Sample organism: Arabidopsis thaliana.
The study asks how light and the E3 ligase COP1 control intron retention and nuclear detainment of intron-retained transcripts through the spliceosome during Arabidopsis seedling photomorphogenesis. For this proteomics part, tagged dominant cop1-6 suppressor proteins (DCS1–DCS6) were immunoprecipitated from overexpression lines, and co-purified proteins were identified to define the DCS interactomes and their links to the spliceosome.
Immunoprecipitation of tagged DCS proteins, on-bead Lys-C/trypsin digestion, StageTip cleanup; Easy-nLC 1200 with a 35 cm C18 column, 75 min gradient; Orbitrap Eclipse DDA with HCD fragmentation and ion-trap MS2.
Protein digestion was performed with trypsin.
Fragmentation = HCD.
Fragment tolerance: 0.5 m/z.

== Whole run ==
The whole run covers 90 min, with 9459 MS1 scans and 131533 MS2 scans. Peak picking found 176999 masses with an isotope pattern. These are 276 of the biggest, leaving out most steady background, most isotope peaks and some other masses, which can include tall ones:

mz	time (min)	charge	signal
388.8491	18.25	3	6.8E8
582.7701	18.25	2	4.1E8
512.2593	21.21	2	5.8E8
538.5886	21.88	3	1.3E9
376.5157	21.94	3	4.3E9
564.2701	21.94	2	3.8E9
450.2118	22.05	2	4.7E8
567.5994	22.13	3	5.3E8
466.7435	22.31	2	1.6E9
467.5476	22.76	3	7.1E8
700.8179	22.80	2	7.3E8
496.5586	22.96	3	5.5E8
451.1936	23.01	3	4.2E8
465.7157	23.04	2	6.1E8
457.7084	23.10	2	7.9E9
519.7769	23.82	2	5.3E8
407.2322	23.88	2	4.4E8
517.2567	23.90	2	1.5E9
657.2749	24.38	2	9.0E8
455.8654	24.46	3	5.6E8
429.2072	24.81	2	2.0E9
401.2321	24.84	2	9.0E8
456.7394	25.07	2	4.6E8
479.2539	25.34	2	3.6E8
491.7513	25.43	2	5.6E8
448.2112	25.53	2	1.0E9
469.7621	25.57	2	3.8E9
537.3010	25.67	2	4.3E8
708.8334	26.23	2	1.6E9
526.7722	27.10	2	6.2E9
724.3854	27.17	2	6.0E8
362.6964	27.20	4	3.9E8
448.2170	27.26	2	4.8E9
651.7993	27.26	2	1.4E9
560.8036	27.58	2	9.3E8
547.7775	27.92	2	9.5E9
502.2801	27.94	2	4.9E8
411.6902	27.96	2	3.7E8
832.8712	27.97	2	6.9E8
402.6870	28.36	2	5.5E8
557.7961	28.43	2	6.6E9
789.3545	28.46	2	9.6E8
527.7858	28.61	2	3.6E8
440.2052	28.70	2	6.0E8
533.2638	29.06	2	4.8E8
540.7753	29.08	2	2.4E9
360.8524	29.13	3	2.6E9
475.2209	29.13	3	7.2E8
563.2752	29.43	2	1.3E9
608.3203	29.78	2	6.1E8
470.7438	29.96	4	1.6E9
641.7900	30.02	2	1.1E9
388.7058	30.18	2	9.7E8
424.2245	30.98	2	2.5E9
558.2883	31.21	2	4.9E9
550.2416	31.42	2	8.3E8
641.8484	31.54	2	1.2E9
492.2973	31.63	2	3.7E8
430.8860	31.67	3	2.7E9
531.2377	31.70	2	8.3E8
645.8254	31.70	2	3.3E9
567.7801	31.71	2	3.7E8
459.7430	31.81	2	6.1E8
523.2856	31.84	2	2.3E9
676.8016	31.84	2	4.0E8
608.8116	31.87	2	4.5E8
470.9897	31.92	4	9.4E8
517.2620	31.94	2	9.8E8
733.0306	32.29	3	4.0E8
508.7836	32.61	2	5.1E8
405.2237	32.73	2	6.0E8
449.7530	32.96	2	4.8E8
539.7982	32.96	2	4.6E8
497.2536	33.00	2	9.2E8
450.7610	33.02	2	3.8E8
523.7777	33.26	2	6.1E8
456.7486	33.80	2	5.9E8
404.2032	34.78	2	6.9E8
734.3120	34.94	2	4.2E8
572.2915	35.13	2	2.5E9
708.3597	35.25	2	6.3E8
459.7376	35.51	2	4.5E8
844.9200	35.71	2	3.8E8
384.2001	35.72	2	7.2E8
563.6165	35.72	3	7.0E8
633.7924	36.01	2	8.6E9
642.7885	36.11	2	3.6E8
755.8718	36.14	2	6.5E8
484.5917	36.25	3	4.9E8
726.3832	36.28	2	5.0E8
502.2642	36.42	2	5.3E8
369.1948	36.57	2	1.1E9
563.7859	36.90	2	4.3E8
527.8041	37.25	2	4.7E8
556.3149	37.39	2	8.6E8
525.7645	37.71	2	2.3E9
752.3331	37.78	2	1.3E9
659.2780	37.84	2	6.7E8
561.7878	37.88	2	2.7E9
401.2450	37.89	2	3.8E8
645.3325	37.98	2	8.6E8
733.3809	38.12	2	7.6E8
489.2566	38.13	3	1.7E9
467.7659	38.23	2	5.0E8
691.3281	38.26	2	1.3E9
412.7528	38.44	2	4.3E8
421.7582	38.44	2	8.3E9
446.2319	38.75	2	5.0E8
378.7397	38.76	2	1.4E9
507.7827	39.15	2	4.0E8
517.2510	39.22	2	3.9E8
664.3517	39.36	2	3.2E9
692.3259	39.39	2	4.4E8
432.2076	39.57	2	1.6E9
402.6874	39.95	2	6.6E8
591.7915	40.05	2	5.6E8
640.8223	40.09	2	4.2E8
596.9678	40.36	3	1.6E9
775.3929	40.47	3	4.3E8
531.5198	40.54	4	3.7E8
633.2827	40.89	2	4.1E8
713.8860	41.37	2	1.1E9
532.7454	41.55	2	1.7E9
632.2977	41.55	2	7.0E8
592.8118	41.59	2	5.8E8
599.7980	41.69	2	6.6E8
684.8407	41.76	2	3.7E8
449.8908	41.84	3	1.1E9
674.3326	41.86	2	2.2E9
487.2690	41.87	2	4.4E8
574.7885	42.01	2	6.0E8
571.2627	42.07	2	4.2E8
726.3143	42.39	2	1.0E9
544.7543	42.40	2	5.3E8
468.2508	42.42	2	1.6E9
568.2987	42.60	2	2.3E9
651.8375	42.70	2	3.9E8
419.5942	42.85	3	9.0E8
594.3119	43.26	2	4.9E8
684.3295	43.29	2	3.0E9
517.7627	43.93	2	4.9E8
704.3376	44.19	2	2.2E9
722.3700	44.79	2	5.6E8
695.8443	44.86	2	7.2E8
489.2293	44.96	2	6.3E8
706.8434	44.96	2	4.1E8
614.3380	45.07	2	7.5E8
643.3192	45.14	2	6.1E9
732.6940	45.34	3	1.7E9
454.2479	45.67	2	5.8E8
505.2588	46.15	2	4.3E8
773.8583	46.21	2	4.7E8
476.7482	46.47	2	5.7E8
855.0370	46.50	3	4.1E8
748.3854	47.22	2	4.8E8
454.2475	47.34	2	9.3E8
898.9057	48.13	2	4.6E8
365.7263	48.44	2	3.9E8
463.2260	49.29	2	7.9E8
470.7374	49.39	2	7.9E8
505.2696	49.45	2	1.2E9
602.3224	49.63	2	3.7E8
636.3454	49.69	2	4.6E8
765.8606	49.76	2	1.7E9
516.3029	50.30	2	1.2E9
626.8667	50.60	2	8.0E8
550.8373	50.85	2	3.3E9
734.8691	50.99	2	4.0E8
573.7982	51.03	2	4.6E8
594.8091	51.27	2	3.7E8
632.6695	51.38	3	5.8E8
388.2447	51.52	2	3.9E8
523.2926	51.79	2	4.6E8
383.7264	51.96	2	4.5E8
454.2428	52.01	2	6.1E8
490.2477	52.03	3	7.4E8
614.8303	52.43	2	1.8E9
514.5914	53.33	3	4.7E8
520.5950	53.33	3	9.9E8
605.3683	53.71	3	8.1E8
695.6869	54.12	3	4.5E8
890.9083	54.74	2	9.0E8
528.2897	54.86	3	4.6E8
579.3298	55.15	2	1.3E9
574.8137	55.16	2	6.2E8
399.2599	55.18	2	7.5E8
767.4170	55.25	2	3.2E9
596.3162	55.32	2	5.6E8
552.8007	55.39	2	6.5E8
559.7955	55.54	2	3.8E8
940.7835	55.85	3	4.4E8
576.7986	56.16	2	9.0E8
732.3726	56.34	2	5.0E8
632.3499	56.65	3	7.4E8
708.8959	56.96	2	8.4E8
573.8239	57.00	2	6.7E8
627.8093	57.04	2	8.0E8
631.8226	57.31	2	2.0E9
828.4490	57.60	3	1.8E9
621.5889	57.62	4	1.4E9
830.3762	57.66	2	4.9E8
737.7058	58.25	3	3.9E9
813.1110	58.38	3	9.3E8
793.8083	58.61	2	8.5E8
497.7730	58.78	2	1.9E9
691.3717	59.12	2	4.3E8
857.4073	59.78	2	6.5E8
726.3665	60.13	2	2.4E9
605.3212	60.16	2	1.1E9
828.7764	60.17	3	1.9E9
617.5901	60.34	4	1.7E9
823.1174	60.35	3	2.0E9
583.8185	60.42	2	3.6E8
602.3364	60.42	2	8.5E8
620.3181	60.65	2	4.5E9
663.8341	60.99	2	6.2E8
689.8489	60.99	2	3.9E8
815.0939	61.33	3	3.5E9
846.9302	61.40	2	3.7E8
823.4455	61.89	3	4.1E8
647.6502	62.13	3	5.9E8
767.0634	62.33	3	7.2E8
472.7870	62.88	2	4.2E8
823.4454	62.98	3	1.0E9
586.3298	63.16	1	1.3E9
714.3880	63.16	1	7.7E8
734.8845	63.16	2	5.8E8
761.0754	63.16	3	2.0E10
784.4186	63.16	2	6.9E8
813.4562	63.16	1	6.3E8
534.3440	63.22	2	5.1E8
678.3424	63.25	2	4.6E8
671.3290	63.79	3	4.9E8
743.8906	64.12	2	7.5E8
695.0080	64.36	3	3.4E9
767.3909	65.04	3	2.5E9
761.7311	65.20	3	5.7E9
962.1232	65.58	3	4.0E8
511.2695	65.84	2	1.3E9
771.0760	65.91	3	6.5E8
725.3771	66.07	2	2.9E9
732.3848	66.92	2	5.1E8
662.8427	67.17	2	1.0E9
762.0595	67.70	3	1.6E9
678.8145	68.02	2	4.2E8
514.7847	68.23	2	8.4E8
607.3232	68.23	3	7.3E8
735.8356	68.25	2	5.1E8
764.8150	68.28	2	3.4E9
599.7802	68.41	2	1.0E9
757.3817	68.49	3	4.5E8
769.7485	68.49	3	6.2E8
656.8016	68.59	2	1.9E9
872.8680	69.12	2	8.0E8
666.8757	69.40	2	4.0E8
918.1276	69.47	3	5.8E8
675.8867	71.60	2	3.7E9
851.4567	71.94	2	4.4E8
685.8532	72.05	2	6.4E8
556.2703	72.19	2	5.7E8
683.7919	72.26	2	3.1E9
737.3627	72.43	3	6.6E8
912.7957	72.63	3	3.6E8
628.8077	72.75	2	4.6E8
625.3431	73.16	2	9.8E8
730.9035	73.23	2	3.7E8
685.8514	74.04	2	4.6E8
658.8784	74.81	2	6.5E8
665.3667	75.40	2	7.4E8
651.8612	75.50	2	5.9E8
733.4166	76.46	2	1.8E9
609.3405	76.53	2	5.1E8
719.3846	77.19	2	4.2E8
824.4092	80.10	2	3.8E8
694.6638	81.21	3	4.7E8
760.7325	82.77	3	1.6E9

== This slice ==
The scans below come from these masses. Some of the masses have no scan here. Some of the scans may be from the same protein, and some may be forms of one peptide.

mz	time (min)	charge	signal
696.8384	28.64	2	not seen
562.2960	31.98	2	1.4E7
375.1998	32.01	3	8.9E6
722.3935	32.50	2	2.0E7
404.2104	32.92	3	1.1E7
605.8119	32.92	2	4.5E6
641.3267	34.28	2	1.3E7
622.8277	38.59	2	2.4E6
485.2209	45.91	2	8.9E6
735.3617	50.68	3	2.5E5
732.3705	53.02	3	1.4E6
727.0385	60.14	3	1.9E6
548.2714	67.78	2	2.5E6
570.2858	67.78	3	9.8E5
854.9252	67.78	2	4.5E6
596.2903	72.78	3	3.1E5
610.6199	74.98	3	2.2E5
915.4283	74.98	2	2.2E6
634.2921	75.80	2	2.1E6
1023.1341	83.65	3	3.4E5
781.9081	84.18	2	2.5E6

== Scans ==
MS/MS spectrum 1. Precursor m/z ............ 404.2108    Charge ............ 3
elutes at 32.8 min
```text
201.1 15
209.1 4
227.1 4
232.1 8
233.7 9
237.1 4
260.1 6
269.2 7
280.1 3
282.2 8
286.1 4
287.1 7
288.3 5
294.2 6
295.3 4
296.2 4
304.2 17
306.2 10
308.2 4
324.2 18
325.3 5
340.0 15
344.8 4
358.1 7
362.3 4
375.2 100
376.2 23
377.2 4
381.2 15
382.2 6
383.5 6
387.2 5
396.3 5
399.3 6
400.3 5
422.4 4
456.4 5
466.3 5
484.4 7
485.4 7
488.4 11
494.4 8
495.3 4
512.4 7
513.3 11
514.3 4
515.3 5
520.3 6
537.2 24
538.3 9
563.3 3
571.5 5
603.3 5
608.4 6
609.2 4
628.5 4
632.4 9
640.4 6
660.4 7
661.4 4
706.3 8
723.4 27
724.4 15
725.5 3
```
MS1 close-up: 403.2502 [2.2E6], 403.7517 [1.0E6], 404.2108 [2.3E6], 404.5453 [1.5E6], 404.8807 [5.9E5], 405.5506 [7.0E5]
Peak identities: {"304.2": "y2 +ER", "375.2": "y3 +A", "488.4": "y4 +I", "603.3": "y5 +D", "324.2": "b3 +SVH", "381.2": "b4 +G", "494.4": "b5 +L", "608.4": "b6 +N", "723.4": "b7 +D", "306.2": "b3-H2O", "706.3": "b7-NH3", "376.2": "y3 M+1", "724.4": "b7 M+1"}
Proposed peptide: SVHGLNDIAER
Confidence: 99%
Source protein: Coatomer subunit alpha-1 (At1g62020, Q94A40)

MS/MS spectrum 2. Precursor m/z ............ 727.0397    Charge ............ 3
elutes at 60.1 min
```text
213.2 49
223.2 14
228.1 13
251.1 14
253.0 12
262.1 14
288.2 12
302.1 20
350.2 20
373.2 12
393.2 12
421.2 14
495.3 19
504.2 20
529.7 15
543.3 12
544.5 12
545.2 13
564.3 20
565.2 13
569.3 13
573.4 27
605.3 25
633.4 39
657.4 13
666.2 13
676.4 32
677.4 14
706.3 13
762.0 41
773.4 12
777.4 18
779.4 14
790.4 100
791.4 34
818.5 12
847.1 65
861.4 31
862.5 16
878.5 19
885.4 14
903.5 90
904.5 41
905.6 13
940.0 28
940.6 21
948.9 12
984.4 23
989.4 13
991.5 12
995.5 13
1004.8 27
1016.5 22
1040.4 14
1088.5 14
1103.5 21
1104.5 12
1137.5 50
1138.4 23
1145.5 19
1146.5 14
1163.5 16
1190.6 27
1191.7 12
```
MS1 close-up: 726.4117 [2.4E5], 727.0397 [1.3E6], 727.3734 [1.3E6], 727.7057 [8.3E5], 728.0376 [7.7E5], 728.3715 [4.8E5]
Peak identities: {"262.1": "y2 +DK", "504.2": "y4 +LE", "605.3": "y5 +T", "676.4": "y6 +A", "790.4": "y7 +N", "903.5": "y8 +L", "1016.5": "y9 +L", "1103.5": "y10 +S", "1190.6": "y11 +S", "948.9": "y17++", "984.4": "y18++ +A", "1040.4": "y19++ +L", "213.2": "b2 +VL", "633.4": "b6", "861.4": "b8 +PM", "989.4": "b9 +Q", "495.3": "b9++", "1163.5": "b11 +SS", "373.2": "y3-H2O", "773.4": "y7-NH3", "885.4": "y8-H2O", "529.7": "b10-H2O++", "1145.5": "b11-H2O", "573.4": "b11-H2O++", "677.4": "y6 M+1", "791.4": "y7 M+1", "862.5": "b8 M+1", "904.5": "y8 M+1", "1104.5": "y10 M+1", "1146.5": "b11-H2O M+1", "1191.7": "y11 M+1"}
Proposed peptide: VLAPHDPMQSSLLNATLEDK
Confidence: 99%
Source protein: 26S proteasome non-ATPase regulatory subunit 12 homolog A (RPN5A, Q9FIB6)

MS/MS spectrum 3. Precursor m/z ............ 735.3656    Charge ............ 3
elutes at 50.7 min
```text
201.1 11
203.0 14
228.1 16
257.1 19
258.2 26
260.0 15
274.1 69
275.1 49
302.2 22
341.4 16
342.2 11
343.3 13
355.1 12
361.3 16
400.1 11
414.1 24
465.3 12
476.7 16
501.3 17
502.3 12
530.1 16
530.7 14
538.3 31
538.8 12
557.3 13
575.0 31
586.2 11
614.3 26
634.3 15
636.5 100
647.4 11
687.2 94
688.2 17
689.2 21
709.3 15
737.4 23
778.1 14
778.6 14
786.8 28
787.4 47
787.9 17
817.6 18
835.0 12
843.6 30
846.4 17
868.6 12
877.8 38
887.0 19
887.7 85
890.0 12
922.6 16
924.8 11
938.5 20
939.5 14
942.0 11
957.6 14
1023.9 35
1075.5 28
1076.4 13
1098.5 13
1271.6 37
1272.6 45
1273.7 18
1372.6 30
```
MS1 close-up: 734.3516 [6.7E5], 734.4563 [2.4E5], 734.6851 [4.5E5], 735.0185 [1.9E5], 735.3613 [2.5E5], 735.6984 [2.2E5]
Peak identities: {"575.0": "y5", "938.5": "y8 +DFT", "1075.5": "y9 +H", "538.3": "y9++", "1271.6": "y11 +PV", "636.5": "y11++", "1372.6": "y12 +T", "687.2": "y12++", "787.4": "y14++ +TV", "843.6": "y15++ +L", "887.0": "y16++ +S", "922.6": "y17++ +A", "1023.9": "y19++ +DS", "274.1": "b3 +TGD", "361.3": "b4 +S", "257.1": "y2-H2O", "414.1": "b5-H2O", "614.3": "b7-H2O", "939.5": "y8 M+1", "1076.4": "y9 M+1"}
Proposed peptide: TGDSASLTVTPVHDFTSNVQK
Confidence: 99%
Source protein: hypothetical protein (AT9943_LOCUS14341, A0A7G2ETM9)

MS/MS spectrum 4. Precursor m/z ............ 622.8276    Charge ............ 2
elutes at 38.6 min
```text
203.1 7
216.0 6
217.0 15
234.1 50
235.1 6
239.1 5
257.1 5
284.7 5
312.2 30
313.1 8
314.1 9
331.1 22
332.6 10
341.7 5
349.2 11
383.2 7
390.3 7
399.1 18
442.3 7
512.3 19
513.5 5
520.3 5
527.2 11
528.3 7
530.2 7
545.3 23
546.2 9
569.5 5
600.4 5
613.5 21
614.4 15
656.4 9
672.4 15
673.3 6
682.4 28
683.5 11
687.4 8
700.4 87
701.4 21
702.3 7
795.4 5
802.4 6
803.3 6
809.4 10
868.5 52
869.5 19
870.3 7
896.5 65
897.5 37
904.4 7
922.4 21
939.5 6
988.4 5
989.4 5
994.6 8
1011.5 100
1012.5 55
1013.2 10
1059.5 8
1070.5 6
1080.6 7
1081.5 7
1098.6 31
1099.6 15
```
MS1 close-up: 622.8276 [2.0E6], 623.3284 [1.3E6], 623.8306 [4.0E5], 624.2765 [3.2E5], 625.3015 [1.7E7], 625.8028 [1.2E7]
Peak identities: {"234.1": "y2 +SQ", "349.2": "y3 +D", "545.3": "y5 +PV", "383.2": "b3 +RLL", "512.3": "b4 +E", "613.5": "b5 +T", "700.4": "b6 +S", "896.5": "b8 +PV", "1011.5": "b9 +D", "1098.6": "b10 +S", "216.0": "y2-H2O", "217.0": "y2-NH3", "331.1": "y3-H2O", "527.2": "y5-H2O", "682.4": "b6-H2O", "994.6": "b9-NH3", "1080.6": "b10-H2O", "672.4": "a6", "546.2": "y5 M+1", "683.5": "b6-H2O M+1", "701.4": "b6 M+1", "897.5": "b8 M+1", "1012.5": "b9 M+1", "1099.6": "b10 M+1"}
Proposed peptide: RLLETSPVDSQ
Confidence: 99%
Source protein: Coatomer subunit alpha-1 (At1g62020, Q94A40)

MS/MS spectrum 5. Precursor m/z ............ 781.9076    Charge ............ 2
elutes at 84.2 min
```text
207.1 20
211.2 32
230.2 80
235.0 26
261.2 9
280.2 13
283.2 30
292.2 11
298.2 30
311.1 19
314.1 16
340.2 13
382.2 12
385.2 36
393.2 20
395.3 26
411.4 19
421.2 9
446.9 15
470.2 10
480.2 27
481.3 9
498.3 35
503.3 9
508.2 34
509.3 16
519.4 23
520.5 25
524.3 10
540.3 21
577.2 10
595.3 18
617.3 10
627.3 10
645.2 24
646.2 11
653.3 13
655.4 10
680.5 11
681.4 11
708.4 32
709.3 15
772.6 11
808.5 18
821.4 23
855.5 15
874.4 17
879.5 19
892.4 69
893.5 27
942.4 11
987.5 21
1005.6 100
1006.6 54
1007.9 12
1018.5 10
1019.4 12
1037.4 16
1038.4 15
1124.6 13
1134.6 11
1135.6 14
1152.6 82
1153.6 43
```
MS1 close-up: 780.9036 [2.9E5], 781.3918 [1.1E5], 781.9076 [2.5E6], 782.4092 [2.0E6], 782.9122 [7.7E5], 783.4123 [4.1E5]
Peak identities: {"411.4": "y4", "298.2": "b3 +SPL", "395.3": "b4 +P", "508.2": "b5 +I", "821.4": "b8 +PTD", "892.4": "b9 +A", "1005.6": "b10 +I", "1152.6": "b11 +F", "393.2": "y4-H2O", "540.3": "y5-H2O", "653.3": "y6-H2O", "280.2": "b3-H2O", "874.4": "b9-H2O", "987.5": "b10-H2O", "1134.6": "b11-H2O", "480.2": "a5", "893.5": "b9 M+1", "1006.6": "b10 M+1", "1153.6": "b11 M+1"}
Proposed peptide: SPLPIPTDAIFYAGT
Confidence: 99%
Source protein: Coatomer subunit alpha-1 (At1g62020, Q94A40)

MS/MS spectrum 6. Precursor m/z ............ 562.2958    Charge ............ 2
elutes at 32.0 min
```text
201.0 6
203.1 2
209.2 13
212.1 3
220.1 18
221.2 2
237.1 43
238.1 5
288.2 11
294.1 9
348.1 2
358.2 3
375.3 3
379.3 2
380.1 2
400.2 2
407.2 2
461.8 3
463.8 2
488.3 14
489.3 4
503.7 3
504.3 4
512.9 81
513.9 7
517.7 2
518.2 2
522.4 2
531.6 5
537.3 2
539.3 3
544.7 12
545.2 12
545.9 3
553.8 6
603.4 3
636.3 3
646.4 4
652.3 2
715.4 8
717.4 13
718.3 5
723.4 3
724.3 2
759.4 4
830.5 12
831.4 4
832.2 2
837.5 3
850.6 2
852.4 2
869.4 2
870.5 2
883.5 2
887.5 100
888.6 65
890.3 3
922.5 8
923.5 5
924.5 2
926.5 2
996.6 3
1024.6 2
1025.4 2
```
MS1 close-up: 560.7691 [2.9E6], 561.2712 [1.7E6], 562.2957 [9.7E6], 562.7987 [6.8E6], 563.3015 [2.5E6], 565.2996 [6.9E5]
Against scan 1, the neutral mass is about 87.03 Da lighter. The peaks in common include that scan's y3, y4 and y5. Shifted by that mass: that scan's b3 to 237.1 (b2 here), b4 to 294.1 (b3 here), b5 to 407.2 (b4 here), b7 to 636.3 (b6 here).
Peak identities: {"375.3": "y3 +AER", "488.3": "y4 +I", "603.4": "y5 +D", "717.4": "y6 +N", "830.5": "y7 +L", "887.5": "y8 +G", "512.9": "y9++ +H", "237.1": "b2 +VH", "294.1": "b3 +G", "407.2": "b4 +L", "636.3": "b6 +ND", "358.2": "y3-NH3", "870.5": "y8-NH3", "220.1": "b2-NH3", "504.3": "b5-NH3", "209.2": "a2", "489.3": "y4 M+1", "718.3": "y6 M+1", "831.4": "y7 M+1", "888.6": "y8 M+1"}
Proposed peptide: VHGLNDIAER
Confidence: 99%
Source protein: Coatomer subunit alpha-1 (At1g62020, Q94A40)

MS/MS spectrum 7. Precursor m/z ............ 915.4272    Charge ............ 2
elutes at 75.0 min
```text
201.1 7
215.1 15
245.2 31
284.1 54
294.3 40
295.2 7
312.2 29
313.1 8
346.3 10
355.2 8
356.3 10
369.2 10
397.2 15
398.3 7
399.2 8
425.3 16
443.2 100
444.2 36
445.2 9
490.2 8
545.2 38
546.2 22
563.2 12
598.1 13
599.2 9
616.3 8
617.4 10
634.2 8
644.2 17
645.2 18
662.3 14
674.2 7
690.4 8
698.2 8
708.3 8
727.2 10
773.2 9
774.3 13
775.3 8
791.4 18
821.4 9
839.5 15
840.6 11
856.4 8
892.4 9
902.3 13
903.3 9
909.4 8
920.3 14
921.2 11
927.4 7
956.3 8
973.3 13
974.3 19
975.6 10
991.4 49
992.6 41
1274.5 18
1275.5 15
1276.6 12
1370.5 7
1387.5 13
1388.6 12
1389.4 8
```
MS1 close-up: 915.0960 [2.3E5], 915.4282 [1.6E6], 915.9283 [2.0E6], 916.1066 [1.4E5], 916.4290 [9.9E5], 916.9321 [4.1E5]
Peak identities: {"245.2": "y2 +LL", "346.3": "y3 +T", "443.2": "y4 +P", "839.5": "y8", "563.2": "b5", "662.3": "b6 +V", "791.4": "b7 +E", "920.3": "b8 +E", "991.4": "b9 +A", "1274.5": "b12 +PAD", "1387.5": "b13 +I", "425.3": "y4-H2O", "284.1": "b3-H2O", "399.2": "b4-NH3", "545.2": "b5-H2O", "644.2": "b6-H2O", "645.2": "b6-NH3", "773.2": "b7-H2O", "774.3": "b7-NH3", "902.3": "b8-H2O", "973.3": "b9-H2O", "974.3": "b9-NH3", "1370.5": "b13-NH3", "634.2": "a6", "892.4": "a8", "444.2": "y4 M+1", "775.3": "b7-NH3 M+1", "1275.5": "b12 M+1", "1388.6": "b13 M+1"}
Proposed peptide: EGDNM[Oxidation]VEEAPADIPTLL
Confidence: 99%
Source protein: 26S proteasome non-ATPase regulatory subunit 12 homolog A (RPN5A, Q9FIB6)

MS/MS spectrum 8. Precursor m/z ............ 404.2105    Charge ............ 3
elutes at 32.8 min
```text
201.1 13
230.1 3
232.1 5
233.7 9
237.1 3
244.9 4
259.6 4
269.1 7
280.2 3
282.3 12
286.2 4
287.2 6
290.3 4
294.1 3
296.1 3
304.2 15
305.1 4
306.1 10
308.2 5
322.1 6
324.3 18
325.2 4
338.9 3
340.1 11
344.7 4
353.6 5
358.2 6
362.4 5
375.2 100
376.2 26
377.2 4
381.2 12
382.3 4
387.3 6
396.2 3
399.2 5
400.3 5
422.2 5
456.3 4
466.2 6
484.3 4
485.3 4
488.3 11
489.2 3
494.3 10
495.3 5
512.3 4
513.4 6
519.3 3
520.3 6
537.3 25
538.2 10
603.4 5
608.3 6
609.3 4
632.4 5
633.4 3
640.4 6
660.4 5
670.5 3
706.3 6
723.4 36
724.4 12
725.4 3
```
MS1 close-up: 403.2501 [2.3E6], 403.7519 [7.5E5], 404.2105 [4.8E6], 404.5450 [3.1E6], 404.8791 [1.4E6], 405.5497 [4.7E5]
Same precursor as scan 1 and at about the same time. Shared peaks include scan 1's b4, b5, b6, b7, y2, y3, y4 and y5.
Peak identities: {"304.2": "y2 +ER", "375.2": "y3 +A", "488.3": "y4 +I", "603.4": "y5 +D", "324.3": "b3 +SVH", "381.2": "b4 +G", "494.3": "b5 +L", "608.3": "b6 +N", "723.4": "b7 +D", "286.2": "y2-H2O", "306.1": "b3-H2O", "376.2": "y3 M+1", "382.3": "b4 M+1", "489.2": "y4 M+1", "724.4": "b7 M+1"}
Proposed peptide: SVHGLNDIAER
Confidence: 99%
Source protein: Coatomer subunit alpha-1 (At1g62020, Q94A40)

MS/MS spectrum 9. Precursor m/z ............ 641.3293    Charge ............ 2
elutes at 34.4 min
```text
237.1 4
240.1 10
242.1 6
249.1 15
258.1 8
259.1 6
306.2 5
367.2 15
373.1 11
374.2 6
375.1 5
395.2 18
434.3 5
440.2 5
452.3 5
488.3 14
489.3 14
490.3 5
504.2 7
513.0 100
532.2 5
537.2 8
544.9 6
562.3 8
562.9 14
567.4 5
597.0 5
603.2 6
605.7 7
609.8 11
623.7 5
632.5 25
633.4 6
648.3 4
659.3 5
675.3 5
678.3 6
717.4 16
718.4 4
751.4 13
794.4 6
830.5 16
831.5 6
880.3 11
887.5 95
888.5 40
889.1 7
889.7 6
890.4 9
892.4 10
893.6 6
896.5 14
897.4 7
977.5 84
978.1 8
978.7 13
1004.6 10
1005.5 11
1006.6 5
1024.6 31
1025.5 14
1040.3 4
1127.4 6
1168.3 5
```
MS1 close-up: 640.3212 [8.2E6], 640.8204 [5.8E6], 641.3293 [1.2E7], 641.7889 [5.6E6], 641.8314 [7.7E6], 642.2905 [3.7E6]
Compared with scan 1, this peptide measures about 71.03 Da heavier. Shared peaks include that scan's y4 and y5. Shifted by that mass: that scan's b3 to 395.2 (b4 here), b4 to 452.3 (b5 here), b7 to 794.4 (b8 here).
Peak identities: {"488.3": "y4", "603.2": "y5 +D", "717.4": "y6 +N", "830.5": "y7 +L", "887.5": "y8 +G", "1024.6": "y9 +H", "513.0": "y9++", "562.3": "y10++ +V", "258.1": "b3 +ASV", "395.2": "b4 +H", "452.3": "b5 +G", "794.4": "b8 +LND", "240.1": "b3-H2O", "434.3": "b5-H2O", "890.4": "b9-NH3", "367.2": "a4", "632.5": "precursor-H2O++", "718.4": "y6 M+1", "831.5": "y7 M+1", "888.5": "y8 M+1", "1025.5": "y9 M+1"}
Proposed peptide: ASVHGLNDIAER
Confidence: 99%
Source protein: Coatomer subunit alpha-1 (At1g62020, Q94A40)

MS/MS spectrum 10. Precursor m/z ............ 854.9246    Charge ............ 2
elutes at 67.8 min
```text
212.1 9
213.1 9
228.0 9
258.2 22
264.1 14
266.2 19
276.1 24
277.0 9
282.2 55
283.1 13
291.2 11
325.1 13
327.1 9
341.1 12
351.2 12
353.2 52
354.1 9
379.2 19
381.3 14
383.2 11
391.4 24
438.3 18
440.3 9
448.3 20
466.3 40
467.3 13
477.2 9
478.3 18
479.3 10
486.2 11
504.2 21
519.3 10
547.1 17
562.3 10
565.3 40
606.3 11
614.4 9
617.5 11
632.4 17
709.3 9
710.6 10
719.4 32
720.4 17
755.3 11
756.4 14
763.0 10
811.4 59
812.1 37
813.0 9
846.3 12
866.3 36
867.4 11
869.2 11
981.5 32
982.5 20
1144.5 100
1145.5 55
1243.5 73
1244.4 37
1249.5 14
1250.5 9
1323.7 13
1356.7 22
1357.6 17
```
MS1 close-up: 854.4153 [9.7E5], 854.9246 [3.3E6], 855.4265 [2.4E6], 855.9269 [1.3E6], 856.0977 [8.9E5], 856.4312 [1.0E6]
Peak identities: {"276.1": "y2 +EK", "391.4": "y3 +D", "504.2": "y4 +L", "632.4": "y5 +Q", "719.4": "y6 +S", "866.3": "y7 +F", "981.5": "y8 +D", "1144.5": "y9 +Y", "1243.5": "y10 +V", "1356.7": "y11 +L", "763.0": "y13++ +PA", "811.4": "y14++ +P", "282.2": "b3 +SPP", "353.2": "b4 +A", "466.3": "b5 +L", "565.3": "b6 +V", "258.2": "y2-H2O", "486.2": "y4-H2O", "264.1": "b3-H2O", "448.3": "b5-H2O", "325.1": "a4", "438.3": "a5", "354.1": "b4 M+1", "467.3": "b5 M+1", "720.4": "y6 M+1", "867.4": "y7 M+1", "982.5": "y8 M+1", "1145.5": "y9 M+1", "1244.4": "y10 M+1", "1357.6": "y11 M+1"}
Proposed peptide: SPPALVYDFSQLDEK
Confidence: 99%
Source protein: Coatomer subunit alpha-1 (At1g62020, Q94A40)

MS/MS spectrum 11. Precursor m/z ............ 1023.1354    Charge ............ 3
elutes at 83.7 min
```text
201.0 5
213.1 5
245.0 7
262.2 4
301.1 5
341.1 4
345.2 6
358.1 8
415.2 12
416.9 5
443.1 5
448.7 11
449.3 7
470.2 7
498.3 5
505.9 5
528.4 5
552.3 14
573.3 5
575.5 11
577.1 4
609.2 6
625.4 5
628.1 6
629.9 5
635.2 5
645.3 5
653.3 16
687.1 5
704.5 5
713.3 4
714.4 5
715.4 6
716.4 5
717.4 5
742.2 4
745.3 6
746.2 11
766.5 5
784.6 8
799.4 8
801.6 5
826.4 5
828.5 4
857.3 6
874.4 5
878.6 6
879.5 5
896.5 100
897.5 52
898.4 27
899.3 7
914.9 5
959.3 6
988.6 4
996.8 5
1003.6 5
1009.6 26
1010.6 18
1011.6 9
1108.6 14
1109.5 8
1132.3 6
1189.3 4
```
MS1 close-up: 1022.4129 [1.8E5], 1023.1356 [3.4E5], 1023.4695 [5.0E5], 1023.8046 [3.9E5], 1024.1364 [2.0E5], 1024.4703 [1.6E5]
Peak identities: {"345.2": "y3 +TPK", "573.3": "y5 +LD", "799.4": "y7 +PE", "896.5": "y8 +P", "448.7": "y8++", "1009.6": "y9 +L", "1108.6": "y10 +V", "201.0": "b2 +EA", "645.3": "b6", "874.4": "b8 +ND", "1132.3": "b10 +EE", "745.3": "b14++", "498.3": "b5-H2O", "742.2": "b7-NH3", "914.9": "b17-H2O++", "897.5": "y8 M+1", "1010.6": "y9 M+1", "1109.5": "y10 M+1"}
Proposed peptide: EAGEEENDEEGGWGLEDLVLPPELDTPK
Confidence: 90%
Source protein: Coatomer subunit alpha-1 (At1g62020, Q94A40)

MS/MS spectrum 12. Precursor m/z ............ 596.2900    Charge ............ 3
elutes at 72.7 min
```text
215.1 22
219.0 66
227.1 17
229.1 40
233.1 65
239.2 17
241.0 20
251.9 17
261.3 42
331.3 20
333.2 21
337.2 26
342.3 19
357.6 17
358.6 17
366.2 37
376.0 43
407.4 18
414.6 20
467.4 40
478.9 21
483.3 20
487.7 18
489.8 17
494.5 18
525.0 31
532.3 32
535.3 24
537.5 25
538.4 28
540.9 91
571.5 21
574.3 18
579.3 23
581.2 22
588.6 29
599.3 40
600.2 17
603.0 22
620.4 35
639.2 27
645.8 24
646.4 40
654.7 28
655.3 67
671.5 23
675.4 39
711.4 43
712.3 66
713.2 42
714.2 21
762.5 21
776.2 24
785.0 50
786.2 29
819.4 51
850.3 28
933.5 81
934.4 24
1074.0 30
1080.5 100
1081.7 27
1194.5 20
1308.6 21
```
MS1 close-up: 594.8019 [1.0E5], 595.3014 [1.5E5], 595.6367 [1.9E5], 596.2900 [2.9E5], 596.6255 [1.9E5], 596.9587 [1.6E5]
Peak identities: {"538.4": "y4", "675.4": "y5 +H", "762.5": "y6 +S", "819.4": "y7 +G", "933.5": "y8 +N", "467.4": "y8++", "1080.5": "y9 +F", "540.9": "y9++", "1308.6": "y11 +DL", "655.3": "y11++", "711.4": "y12++ +L", "785.0": "y13++ +F", "850.3": "y14++ +M", "219.0": "b2 +SM", "366.2": "b3 +F", "645.8": "y11-H2O++", "934.4": "y8 M+1"}
Proposed peptide: SMFLDLFNGSHSYLR
Confidence: 99%
Source protein: Coatomer subunit alpha-1 (At1g62020, Q94A40)

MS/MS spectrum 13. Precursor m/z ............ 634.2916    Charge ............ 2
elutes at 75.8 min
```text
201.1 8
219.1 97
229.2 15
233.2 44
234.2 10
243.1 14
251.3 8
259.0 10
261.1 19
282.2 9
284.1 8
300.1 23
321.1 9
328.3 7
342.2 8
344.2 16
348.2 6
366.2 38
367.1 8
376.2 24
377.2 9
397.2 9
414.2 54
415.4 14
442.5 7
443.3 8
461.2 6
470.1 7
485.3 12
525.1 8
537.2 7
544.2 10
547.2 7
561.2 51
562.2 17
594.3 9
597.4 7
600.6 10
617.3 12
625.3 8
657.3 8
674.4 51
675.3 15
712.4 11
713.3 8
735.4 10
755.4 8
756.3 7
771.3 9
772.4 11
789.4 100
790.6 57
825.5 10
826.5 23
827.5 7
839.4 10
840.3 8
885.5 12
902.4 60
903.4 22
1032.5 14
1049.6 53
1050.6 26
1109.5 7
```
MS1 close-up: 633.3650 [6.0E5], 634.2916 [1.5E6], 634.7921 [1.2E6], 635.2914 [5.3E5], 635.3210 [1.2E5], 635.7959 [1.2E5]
Against scan 12, this peptide measures about 519.28 Da lighter. The peaks in common include scan 12's b2 and b3. Shifted by that mass: scan 12's y6 to 243.1 (y2 here), y7 to 300.1 (y3 here), y8 to 414.2 (y4 here), y9 to 561.2 (y5 here), y11 to 789.4 (y7 here).
Peak identities: {"243.1": "y2 +SH", "300.1": "y3 +G", "414.2": "y4 +N", "561.2": "y5 +F", "674.4": "y6 +L", "789.4": "y7 +D", "902.4": "y8 +L", "1049.6": "y9 +F", "525.1": "y9++", "219.1": "b2 +SM", "366.2": "b3 +F", "594.3": "b5 +LD", "282.2": "y3-H2O", "397.2": "y4-NH3", "544.2": "y5-NH3", "657.3": "y6-NH3", "772.4": "y7-NH3", "885.5": "y8-NH3", "1032.5": "y9-NH3", "201.1": "b2-H2O", "348.2": "b3-H2O", "461.2": "b4-H2O", "625.3": "precursor-H2O++", "367.1": "b3 M+1", "562.2": "y5 M+1", "675.3": "y6 M+1", "903.4": "y8 M+1", "1050.6": "y9 M+1"}
Proposed peptide: SMFLDLFNGSH
Confidence: 99%
Source protein: Coatomer subunit alpha-1 (At1g62020, Q94A40)

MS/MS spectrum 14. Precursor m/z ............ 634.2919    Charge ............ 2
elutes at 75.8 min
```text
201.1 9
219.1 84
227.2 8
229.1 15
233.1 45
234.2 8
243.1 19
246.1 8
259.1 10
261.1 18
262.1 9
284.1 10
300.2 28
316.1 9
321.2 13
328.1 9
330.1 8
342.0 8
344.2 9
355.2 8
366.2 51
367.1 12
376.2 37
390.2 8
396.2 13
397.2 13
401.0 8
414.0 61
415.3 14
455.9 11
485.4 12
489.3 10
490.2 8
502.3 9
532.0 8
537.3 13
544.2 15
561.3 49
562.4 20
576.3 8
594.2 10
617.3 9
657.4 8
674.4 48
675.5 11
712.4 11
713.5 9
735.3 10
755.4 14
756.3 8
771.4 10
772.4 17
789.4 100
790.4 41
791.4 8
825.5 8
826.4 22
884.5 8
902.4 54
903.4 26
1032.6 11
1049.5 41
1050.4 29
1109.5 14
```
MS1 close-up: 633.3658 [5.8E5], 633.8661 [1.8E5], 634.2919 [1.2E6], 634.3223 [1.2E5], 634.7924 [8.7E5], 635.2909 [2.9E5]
The same precursor as scan 13 and at about the same time. Recurring here: that scan's y2, y3, y4, y5, y6, y7, y8 and y9.
Peak identities: {"243.1": "y2 +SH", "300.2": "y3 +G", "414.0": "y4 +N", "561.3": "y5 +F", "674.4": "y6 +L", "789.4": "y7 +D", "902.4": "y8 +L", "1049.5": "y9 +F", "219.1": "b2 +SM", "366.2": "b3 +F", "594.2": "b5 +LD", "397.2": "y4-NH3", "544.2": "y5-NH3", "771.4": "y7-H2O", "772.4": "y7-NH3", "201.1": "b2-H2O", "576.3": "b5-H2O", "826.4": "a7", "367.1": "b3 M+1", "562.4": "y5 M+1", "675.5": "y6 M+1", "790.4": "y7 M+1", "903.4": "y8 M+1", "1050.4": "y9 M+1"}
Proposed peptide: SMFLDLFNGSH
Confidence: 99%
Source protein: Coatomer subunit alpha-1 (At1g62020, Q94A40)

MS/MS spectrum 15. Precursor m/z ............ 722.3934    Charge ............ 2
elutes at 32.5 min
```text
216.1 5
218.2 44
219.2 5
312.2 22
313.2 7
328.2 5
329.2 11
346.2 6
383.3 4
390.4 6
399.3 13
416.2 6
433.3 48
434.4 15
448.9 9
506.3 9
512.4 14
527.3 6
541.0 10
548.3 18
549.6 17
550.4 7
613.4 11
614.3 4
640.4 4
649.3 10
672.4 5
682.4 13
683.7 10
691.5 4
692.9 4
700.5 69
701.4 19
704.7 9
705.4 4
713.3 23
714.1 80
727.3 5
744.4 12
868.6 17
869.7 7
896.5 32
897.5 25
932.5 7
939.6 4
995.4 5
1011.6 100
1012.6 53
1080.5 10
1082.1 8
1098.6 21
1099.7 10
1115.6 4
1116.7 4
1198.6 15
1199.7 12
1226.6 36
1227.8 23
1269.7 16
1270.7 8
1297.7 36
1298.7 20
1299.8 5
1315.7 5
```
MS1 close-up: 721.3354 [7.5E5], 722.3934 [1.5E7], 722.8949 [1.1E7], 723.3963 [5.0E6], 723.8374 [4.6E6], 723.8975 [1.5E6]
Relative to scan 4, the neutral mass is about 199.13 Da heavier. Shared peaks include scan 4's b3, b4, b5, b6, b8, b9 and b10. Moved by the same mass: scan 4's y2 to 433.3 (y4 here), y3 to 548.3 (y5 here), y5 to 744.4 (y7 here).
Peak identities: {"218.2": "y2 +AK", "346.2": "y3 +Q", "433.3": "y4 +S", "548.3": "y5 +D", "744.4": "y7 +PV", "932.5": "y9 +TS", "383.3": "b3 +RLL", "512.4": "b4 +E", "613.4": "b5 +T", "700.5": "b6 +S", "399.3": "b7++ +P", "896.5": "b8 +V", "448.9": "b8++", "1011.6": "b9 +D", "506.3": "b9++", "1098.6": "b10 +S", "1226.6": "b11 +Q", "1297.7": "b12 +A", "649.3": "b12++", "328.2": "y3-H2O", "329.2": "y3-NH3", "727.3": "y7-NH3", "682.4": "b6-H2O", "1080.5": "b10-H2O", "672.4": "a6", "1198.6": "a11", "1269.7": "y12-H2O or a12", "713.3": "precursor-H2O++", "434.4": "y4 M+1", "614.3": "b5 M+1", "701.4": "b6 M+1", "1012.6": "b9 M+1", "1099.7": "b10 M+1", "1227.8": "b11 M+1", "1298.7": "b12 M+1"}
Proposed peptide: RLLETSPVDSQAK
Confidence: 99%
Source protein: Coatomer subunit alpha-1 (At1g62020, Q94A40)

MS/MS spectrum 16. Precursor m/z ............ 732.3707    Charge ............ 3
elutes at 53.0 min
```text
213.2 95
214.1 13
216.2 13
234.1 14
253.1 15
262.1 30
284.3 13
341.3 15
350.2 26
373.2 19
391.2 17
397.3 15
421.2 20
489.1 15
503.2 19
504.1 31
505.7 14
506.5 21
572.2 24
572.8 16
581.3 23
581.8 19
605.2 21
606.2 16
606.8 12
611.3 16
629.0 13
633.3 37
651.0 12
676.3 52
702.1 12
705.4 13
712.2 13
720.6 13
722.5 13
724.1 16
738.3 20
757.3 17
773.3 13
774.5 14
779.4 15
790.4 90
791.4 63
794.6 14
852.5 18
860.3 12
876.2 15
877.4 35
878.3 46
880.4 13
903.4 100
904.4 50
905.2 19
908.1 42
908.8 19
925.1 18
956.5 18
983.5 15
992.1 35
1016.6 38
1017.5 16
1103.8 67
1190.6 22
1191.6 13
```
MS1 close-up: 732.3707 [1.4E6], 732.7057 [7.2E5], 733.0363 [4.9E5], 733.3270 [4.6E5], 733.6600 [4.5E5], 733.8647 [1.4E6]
Compared with scan 2, this peptide measures about 15.99 Da heavier. Recurring here: that scan's y2, y4, y5, y6, y7, y8, y9 and y11. Moved by the same mass, divided by the ion's charge: that scan's b8 to 877.4, b9++ to 503.2, y17++ to 956.5, y18++ to 992.1.
Peak identities: {"262.1": "y2 +DK", "391.2": "y3 +E", "504.1": "y4 +L", "605.2": "y5 +T", "676.3": "y6 +A", "790.4": "y7 +N", "903.4": "y8 +L", "1016.6": "y9 +L", "1190.6": "y11 +SS", "908.1": "y16++", "956.5": "y17++ +P", "992.1": "y18++ +A", "213.2": "b2 +VL", "284.3": "b3 +A", "633.3": "b6 +PHD", "877.4": "b8 +PM[Oxidation]", "503.2": "b9++ +Q", "373.2": "y3-H2O", "651.0": "y12-H2O++", "581.3": "b11-H2O++", "904.4": "y8 M+1", "1017.5": "y9 M+1", "1191.6": "y11 M+1"}
Proposed peptide: VLAPHDPM[Oxidation]QSSLLNATLEDK
Confidence: 99%
Source protein: 26S proteasome non-ATPase regulatory subunit 12 homolog A (RPN5A, Q9FIB6)

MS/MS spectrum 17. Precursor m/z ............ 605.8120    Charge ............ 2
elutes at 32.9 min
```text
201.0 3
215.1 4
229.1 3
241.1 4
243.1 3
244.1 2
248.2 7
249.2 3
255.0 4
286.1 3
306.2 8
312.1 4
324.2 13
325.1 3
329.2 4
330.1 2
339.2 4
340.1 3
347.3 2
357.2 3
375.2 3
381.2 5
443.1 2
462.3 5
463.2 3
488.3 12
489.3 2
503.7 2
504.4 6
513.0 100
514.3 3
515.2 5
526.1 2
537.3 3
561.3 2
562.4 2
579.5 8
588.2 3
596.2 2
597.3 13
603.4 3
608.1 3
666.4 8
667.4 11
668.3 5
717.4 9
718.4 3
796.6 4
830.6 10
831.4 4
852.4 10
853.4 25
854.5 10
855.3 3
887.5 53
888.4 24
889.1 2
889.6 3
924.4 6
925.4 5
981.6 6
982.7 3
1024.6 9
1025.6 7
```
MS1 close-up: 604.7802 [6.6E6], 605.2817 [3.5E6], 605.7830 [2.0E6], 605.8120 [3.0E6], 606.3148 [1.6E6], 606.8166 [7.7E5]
Same neutral mass as scan 8, in a different charge state and at about the same time. The peaks in common include that scan's b3, b4, y3, y4 and y5.
Peak identities: {"375.2": "y3 +AER", "488.3": "y4 +I", "603.4": "y5 +D", "717.4": "y6 +N", "830.6": "y7 +L", "887.5": "y8 +G", "1024.6": "y9 +H", "513.0": "y9++", "324.2": "b3 +SVH", "381.2": "b4 +G", "357.2": "y3-H2O", "306.2": "b3-H2O", "489.3": "y4 M+1", "718.4": "y6 M+1", "831.4": "y7 M+1", "888.4": "y8 M+1", "1025.6": "y9 M+1"}
Proposed peptide: SVHGLNDIAER
Confidence: 99%
Source protein: Coatomer subunit alpha-1 (At1g62020, Q94A40)

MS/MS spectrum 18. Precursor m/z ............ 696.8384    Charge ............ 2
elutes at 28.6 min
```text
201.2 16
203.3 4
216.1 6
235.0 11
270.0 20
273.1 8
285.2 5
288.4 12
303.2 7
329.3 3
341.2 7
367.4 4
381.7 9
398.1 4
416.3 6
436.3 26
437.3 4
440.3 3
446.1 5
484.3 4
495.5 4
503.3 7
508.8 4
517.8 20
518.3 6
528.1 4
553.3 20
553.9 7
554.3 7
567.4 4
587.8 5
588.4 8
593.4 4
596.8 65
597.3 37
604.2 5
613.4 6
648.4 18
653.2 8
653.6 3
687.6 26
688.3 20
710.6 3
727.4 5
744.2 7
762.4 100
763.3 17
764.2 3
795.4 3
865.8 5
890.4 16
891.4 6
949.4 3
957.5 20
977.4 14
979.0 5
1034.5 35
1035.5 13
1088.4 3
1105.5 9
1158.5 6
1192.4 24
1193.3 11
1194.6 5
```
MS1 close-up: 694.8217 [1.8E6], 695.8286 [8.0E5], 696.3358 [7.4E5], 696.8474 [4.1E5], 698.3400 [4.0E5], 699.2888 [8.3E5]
Peak identities: {"436.3": "y4", "762.4": "y7 +PND", "381.7": "y7++", "890.4": "y8 +K", "977.4": "y9 +S", "1034.5": "y10 +G", "517.8": "y10++", "1105.5": "y11 +A", "553.3": "y11++", "596.8": "y12++ +S", "201.2": "b2 +SL", "416.3": "b5 +SAG", "503.3": "b6 +S", "957.5": "b10", "744.2": "y7-H2O", "1088.4": "y11-NH3", "270.0": "b3-H2O", "341.2": "b4-H2O", "398.1": "b5-H2O", "613.4": "b7-H2O", "687.6": "precursor-H2O++", "437.3": "y4 M+1", "763.3": "y7 M+1", "891.4": "y8 M+1", "1035.5": "y10 M+1"}
Proposed peptide: SLSAGSKPNDSSSR
Confidence: 99%
Source protein: Dicarboxylate transporter 2.1, chloroplastic (DIT2-1, Q9FMF7)

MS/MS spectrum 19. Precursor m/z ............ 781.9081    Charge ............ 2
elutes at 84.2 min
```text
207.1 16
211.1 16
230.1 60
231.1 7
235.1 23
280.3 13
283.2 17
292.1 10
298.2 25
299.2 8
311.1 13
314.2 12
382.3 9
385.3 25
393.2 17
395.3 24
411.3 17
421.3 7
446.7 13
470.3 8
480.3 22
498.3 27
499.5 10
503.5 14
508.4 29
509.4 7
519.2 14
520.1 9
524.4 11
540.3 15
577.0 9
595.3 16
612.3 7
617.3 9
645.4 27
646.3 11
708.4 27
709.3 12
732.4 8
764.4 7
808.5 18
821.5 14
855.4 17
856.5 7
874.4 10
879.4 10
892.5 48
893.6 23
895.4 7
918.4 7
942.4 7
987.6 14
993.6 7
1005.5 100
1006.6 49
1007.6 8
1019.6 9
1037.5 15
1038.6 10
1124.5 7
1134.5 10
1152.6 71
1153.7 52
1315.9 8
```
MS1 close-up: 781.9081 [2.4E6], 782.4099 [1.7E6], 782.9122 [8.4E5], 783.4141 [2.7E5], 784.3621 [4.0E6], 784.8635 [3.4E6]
The same precursor as scan 5 and at about the same time. Recurring here: that scan's b3, b4, b5, b8, b9, b10, b11 and y4.
Peak identities: {"411.3": "y4", "298.2": "b3 +SPL", "395.3": "b4 +P", "508.4": "b5 +I", "821.5": "b8 +PTD", "892.5": "b9 +A", "1005.5": "b10 +I", "1152.6": "b11 +F", "1315.9": "b12 +Y", "230.1": "y3-H2O", "393.2": "y4-H2O", "540.3": "y5-H2O", "280.3": "b3-H2O", "874.4": "b9-H2O", "987.6": "b10-H2O", "480.3": "a5", "509.4": "b5 M+1", "893.6": "b9 M+1", "1006.6": "b10 M+1", "1153.7": "b11 M+1"}
Proposed peptide: SPLPIPTDAIFYAGT
Confidence: 99%
Source protein: Coatomer subunit alpha-1 (At1g62020, Q94A40)

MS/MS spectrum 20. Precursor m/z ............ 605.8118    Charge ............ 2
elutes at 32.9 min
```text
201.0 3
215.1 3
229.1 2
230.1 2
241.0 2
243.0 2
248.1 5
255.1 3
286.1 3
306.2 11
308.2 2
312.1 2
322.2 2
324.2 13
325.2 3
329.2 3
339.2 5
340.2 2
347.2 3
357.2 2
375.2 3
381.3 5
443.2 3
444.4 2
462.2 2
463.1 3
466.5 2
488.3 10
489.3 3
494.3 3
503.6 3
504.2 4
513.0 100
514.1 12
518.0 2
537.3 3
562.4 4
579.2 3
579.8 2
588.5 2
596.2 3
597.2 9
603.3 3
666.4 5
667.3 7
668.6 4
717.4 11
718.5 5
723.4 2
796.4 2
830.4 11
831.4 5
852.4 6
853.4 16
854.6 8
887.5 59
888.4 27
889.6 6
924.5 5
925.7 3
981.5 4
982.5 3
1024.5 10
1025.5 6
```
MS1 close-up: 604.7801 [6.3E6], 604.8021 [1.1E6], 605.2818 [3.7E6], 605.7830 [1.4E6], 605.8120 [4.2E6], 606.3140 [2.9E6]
Same precursor as scan 17 and at about the same time. The peaks in common include that scan's y3, y4, y5, y6, y7, y8, y9 and y9++.
Peak identities: {"375.2": "y3 +AER", "488.3": "y4 +I", "603.3": "y5 +D", "717.4": "y6 +N", "830.4": "y7 +L", "887.5": "y8 +G", "1024.5": "y9 +H", "513.0": "y9++", "324.2": "b3 +SVH", "381.3": "b4 +G", "494.3": "b5 +L", "723.4": "b7 +ND", "286.1": "y2-H2O", "357.2": "y3-H2O", "306.2": "b3-H2O", "489.3": "y4 M+1", "718.5": "y6 M+1", "831.4": "y7 M+1", "888.4": "y8 M+1", "1025.5": "y9 M+1"}
Proposed peptide: SVHGLNDIAER
Confidence: 99%
Source protein: Coatomer subunit alpha-1 (At1g62020, Q94A40)

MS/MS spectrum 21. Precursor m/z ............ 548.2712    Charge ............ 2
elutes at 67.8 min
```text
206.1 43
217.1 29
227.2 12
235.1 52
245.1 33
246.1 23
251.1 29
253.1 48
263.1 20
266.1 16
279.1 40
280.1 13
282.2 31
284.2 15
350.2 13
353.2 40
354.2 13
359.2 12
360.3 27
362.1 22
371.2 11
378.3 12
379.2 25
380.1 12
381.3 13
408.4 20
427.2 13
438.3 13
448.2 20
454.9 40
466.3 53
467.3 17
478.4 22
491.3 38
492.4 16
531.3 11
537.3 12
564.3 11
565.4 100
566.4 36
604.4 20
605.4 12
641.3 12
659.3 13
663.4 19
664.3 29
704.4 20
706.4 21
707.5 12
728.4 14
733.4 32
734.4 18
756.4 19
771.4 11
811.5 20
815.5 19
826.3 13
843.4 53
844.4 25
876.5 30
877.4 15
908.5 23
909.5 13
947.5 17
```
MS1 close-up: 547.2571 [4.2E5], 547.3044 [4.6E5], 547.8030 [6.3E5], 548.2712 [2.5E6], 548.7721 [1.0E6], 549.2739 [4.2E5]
Relative to scan 10, this peptide measures about 613.31 Da lighter. The two peak together, so the shorter may have broken off the longer in the ion source. Shared peaks include that scan's b3, b4, b5 and b6. Moved by the same mass: scan 10's y7 to 253.1 (y2 here), y9 to 531.3 (y4 here).
Peak identities: {"253.1": "y2 +FS", "531.3": "y4 +YD", "282.2": "b3 +SPP", "353.2": "b4 +A", "466.3": "b5 +L", "565.4": "b6 +V", "728.4": "b7 +Y", "843.4": "b8 +D", "235.1": "y2-H2O", "354.2": "b4 M+1", "467.3": "b5 M+1", "566.4": "b6 M+1", "844.4": "b8 M+1"}
Proposed peptide: SPPALVYDFS
Confidence: 99%
Source protein: Coatomer subunit alpha-1 (At1g62020, Q94A40)

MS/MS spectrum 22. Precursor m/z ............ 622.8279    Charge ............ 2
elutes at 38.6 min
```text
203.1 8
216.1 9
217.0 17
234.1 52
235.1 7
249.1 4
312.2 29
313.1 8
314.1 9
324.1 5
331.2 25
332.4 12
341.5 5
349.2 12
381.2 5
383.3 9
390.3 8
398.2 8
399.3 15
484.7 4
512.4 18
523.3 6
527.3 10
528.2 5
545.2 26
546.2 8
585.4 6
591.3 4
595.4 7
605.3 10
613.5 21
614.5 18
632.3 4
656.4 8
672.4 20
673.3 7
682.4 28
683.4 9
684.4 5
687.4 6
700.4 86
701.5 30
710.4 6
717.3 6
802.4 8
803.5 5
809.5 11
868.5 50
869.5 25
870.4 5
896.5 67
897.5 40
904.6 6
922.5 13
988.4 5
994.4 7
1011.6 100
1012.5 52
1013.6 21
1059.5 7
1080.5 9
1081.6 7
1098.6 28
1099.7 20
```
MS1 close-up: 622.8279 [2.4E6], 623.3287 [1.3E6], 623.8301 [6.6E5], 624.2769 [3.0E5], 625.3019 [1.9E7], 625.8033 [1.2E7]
The same precursor as scan 4 and at about the same time. Recurring here: that scan's b5, b6, b8, b9, b10, y2, y3 and y5.
Peak identities: {"234.1": "y2 +SQ", "349.2": "y3 +D", "545.2": "y5 +PV", "632.3": "y6 +S", "383.3": "b3 +RLL", "512.4": "b4 +E", "613.5": "b5 +T", "700.4": "b6 +S", "399.3": "b7++ +P", "896.5": "b8 +V", "1011.6": "b9 +D", "1098.6": "b10 +S", "216.1": "y2-H2O", "217.0": "y2-NH3", "331.2": "y3-H2O", "527.3": "y5-H2O", "595.4": "b5-H2O", "682.4": "b6-H2O", "1080.5": "b10-H2O", "585.4": "a5", "672.4": "a6", "868.5": "a8", "546.2": "y5 M+1", "701.5": "b6 M+1", "897.5": "b8 M+1", "1012.5": "b9 M+1", "1099.7": "b10 M+1"}
Proposed peptide: RLLETSPVDSQ
Confidence: 99%
Source protein: Coatomer subunit alpha-1 (At1g62020, Q94A40)

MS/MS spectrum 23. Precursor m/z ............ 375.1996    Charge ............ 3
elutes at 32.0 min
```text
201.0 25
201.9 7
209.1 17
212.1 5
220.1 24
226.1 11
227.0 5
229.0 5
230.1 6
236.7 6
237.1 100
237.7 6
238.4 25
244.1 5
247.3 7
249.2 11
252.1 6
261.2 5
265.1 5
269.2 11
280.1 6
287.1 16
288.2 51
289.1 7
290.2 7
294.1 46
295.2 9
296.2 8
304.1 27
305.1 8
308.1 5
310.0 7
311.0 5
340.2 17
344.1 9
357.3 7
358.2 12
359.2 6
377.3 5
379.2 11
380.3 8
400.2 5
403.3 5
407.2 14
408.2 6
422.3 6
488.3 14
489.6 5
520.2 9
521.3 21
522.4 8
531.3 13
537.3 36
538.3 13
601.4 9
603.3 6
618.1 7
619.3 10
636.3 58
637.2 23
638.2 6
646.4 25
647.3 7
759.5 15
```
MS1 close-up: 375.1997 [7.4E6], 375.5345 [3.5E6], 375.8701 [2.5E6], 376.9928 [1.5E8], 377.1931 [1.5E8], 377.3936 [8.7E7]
Same neutral mass as scan 6, in a different charge state and at about the same time. Shared peaks include that scan's b2, b3, b4, b6, y4 and y5.
Peak identities: {"304.1": "y2 +ER", "488.3": "y4 +IA", "603.3": "y5 +D", "237.1": "b2 +VH", "294.1": "b3 +G", "407.2": "b4 +L", "521.3": "b5 +N", "261.2": "b5++", "636.3": "b6 +D", "287.1": "y2-NH3", "209.1": "a2", "379.2": "a4", "522.4": "b5 M+1", "637.2": "b6 M+1"}
Proposed peptide: VHGLNDIAER
Confidence: 99%
Source protein: Coatomer subunit alpha-1 (At1g62020, Q94A40)

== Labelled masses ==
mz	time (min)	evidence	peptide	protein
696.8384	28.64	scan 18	SLSAGSKPNDSSSR	DIT2-1
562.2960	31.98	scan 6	VHGLNDIAER	At1g62020
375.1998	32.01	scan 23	VHGLNDIAER	At1g62020
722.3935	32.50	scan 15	RLLETSPVDSQAK	At1g62020
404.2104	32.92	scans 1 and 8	SVHGLNDIAER	At1g62020
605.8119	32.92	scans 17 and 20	SVHGLNDIAER	At1g62020
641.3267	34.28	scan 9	ASVHGLNDIAER	At1g62020
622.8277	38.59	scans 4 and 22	RLLETSPVDSQ	At1g62020
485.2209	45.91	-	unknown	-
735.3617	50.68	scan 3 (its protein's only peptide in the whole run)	TGDSASLTVTPVHDFTSNVQK	hypothetical protein (A0A7G2ETM9) (rests on one peptide)
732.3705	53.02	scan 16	VLAPHDPM[Oxidation]QSSLLNATLEDK	RPN5A
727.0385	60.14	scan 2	VLAPHDPMQSSLLNATLEDK	RPN5A
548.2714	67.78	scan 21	SPPALVYDFS	At1g62020
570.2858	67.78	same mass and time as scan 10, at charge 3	SPPALVYDFSQLDEK	At1g62020
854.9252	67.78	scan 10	SPPALVYDFSQLDEK	At1g62020
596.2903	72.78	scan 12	SMFLDLFNGSHSYLR	At1g62020
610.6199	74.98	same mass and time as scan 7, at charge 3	EGDNM[Oxidation]VEEAPADIPTLL	RPN5A
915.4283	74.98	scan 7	EGDNM[Oxidation]VEEAPADIPTLL	RPN5A
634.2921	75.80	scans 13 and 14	SMFLDLFNGSH	At1g62020
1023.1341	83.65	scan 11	EAGEEENDEEGGWGLEDLVLPPELDTPK	At1g62020
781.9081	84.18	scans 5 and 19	SPLPIPTDAIFYAGT	At1g62020

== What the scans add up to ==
- Scans 1, 4, 5, 6, 8, 9, 10, 11, 12, 13, 14, 15, 17, 19, 20, 21, 22 and 23: 11 peptides of Coatomer subunit alpha-1 (At1g62020, Q94A40). These scans cover residues 449-463, 764-775, 864-891, 951-965, 991-1005 and 1119-1131 of its 1216 residues.
- Scans 2, 7 and 16: 2 peptides of 26S proteasome non-ATPase regulatory subunit 12 homolog A (RPN5A, Q9FIB6). These scans cover residues 194-210 and 265-284 of its 442 residues.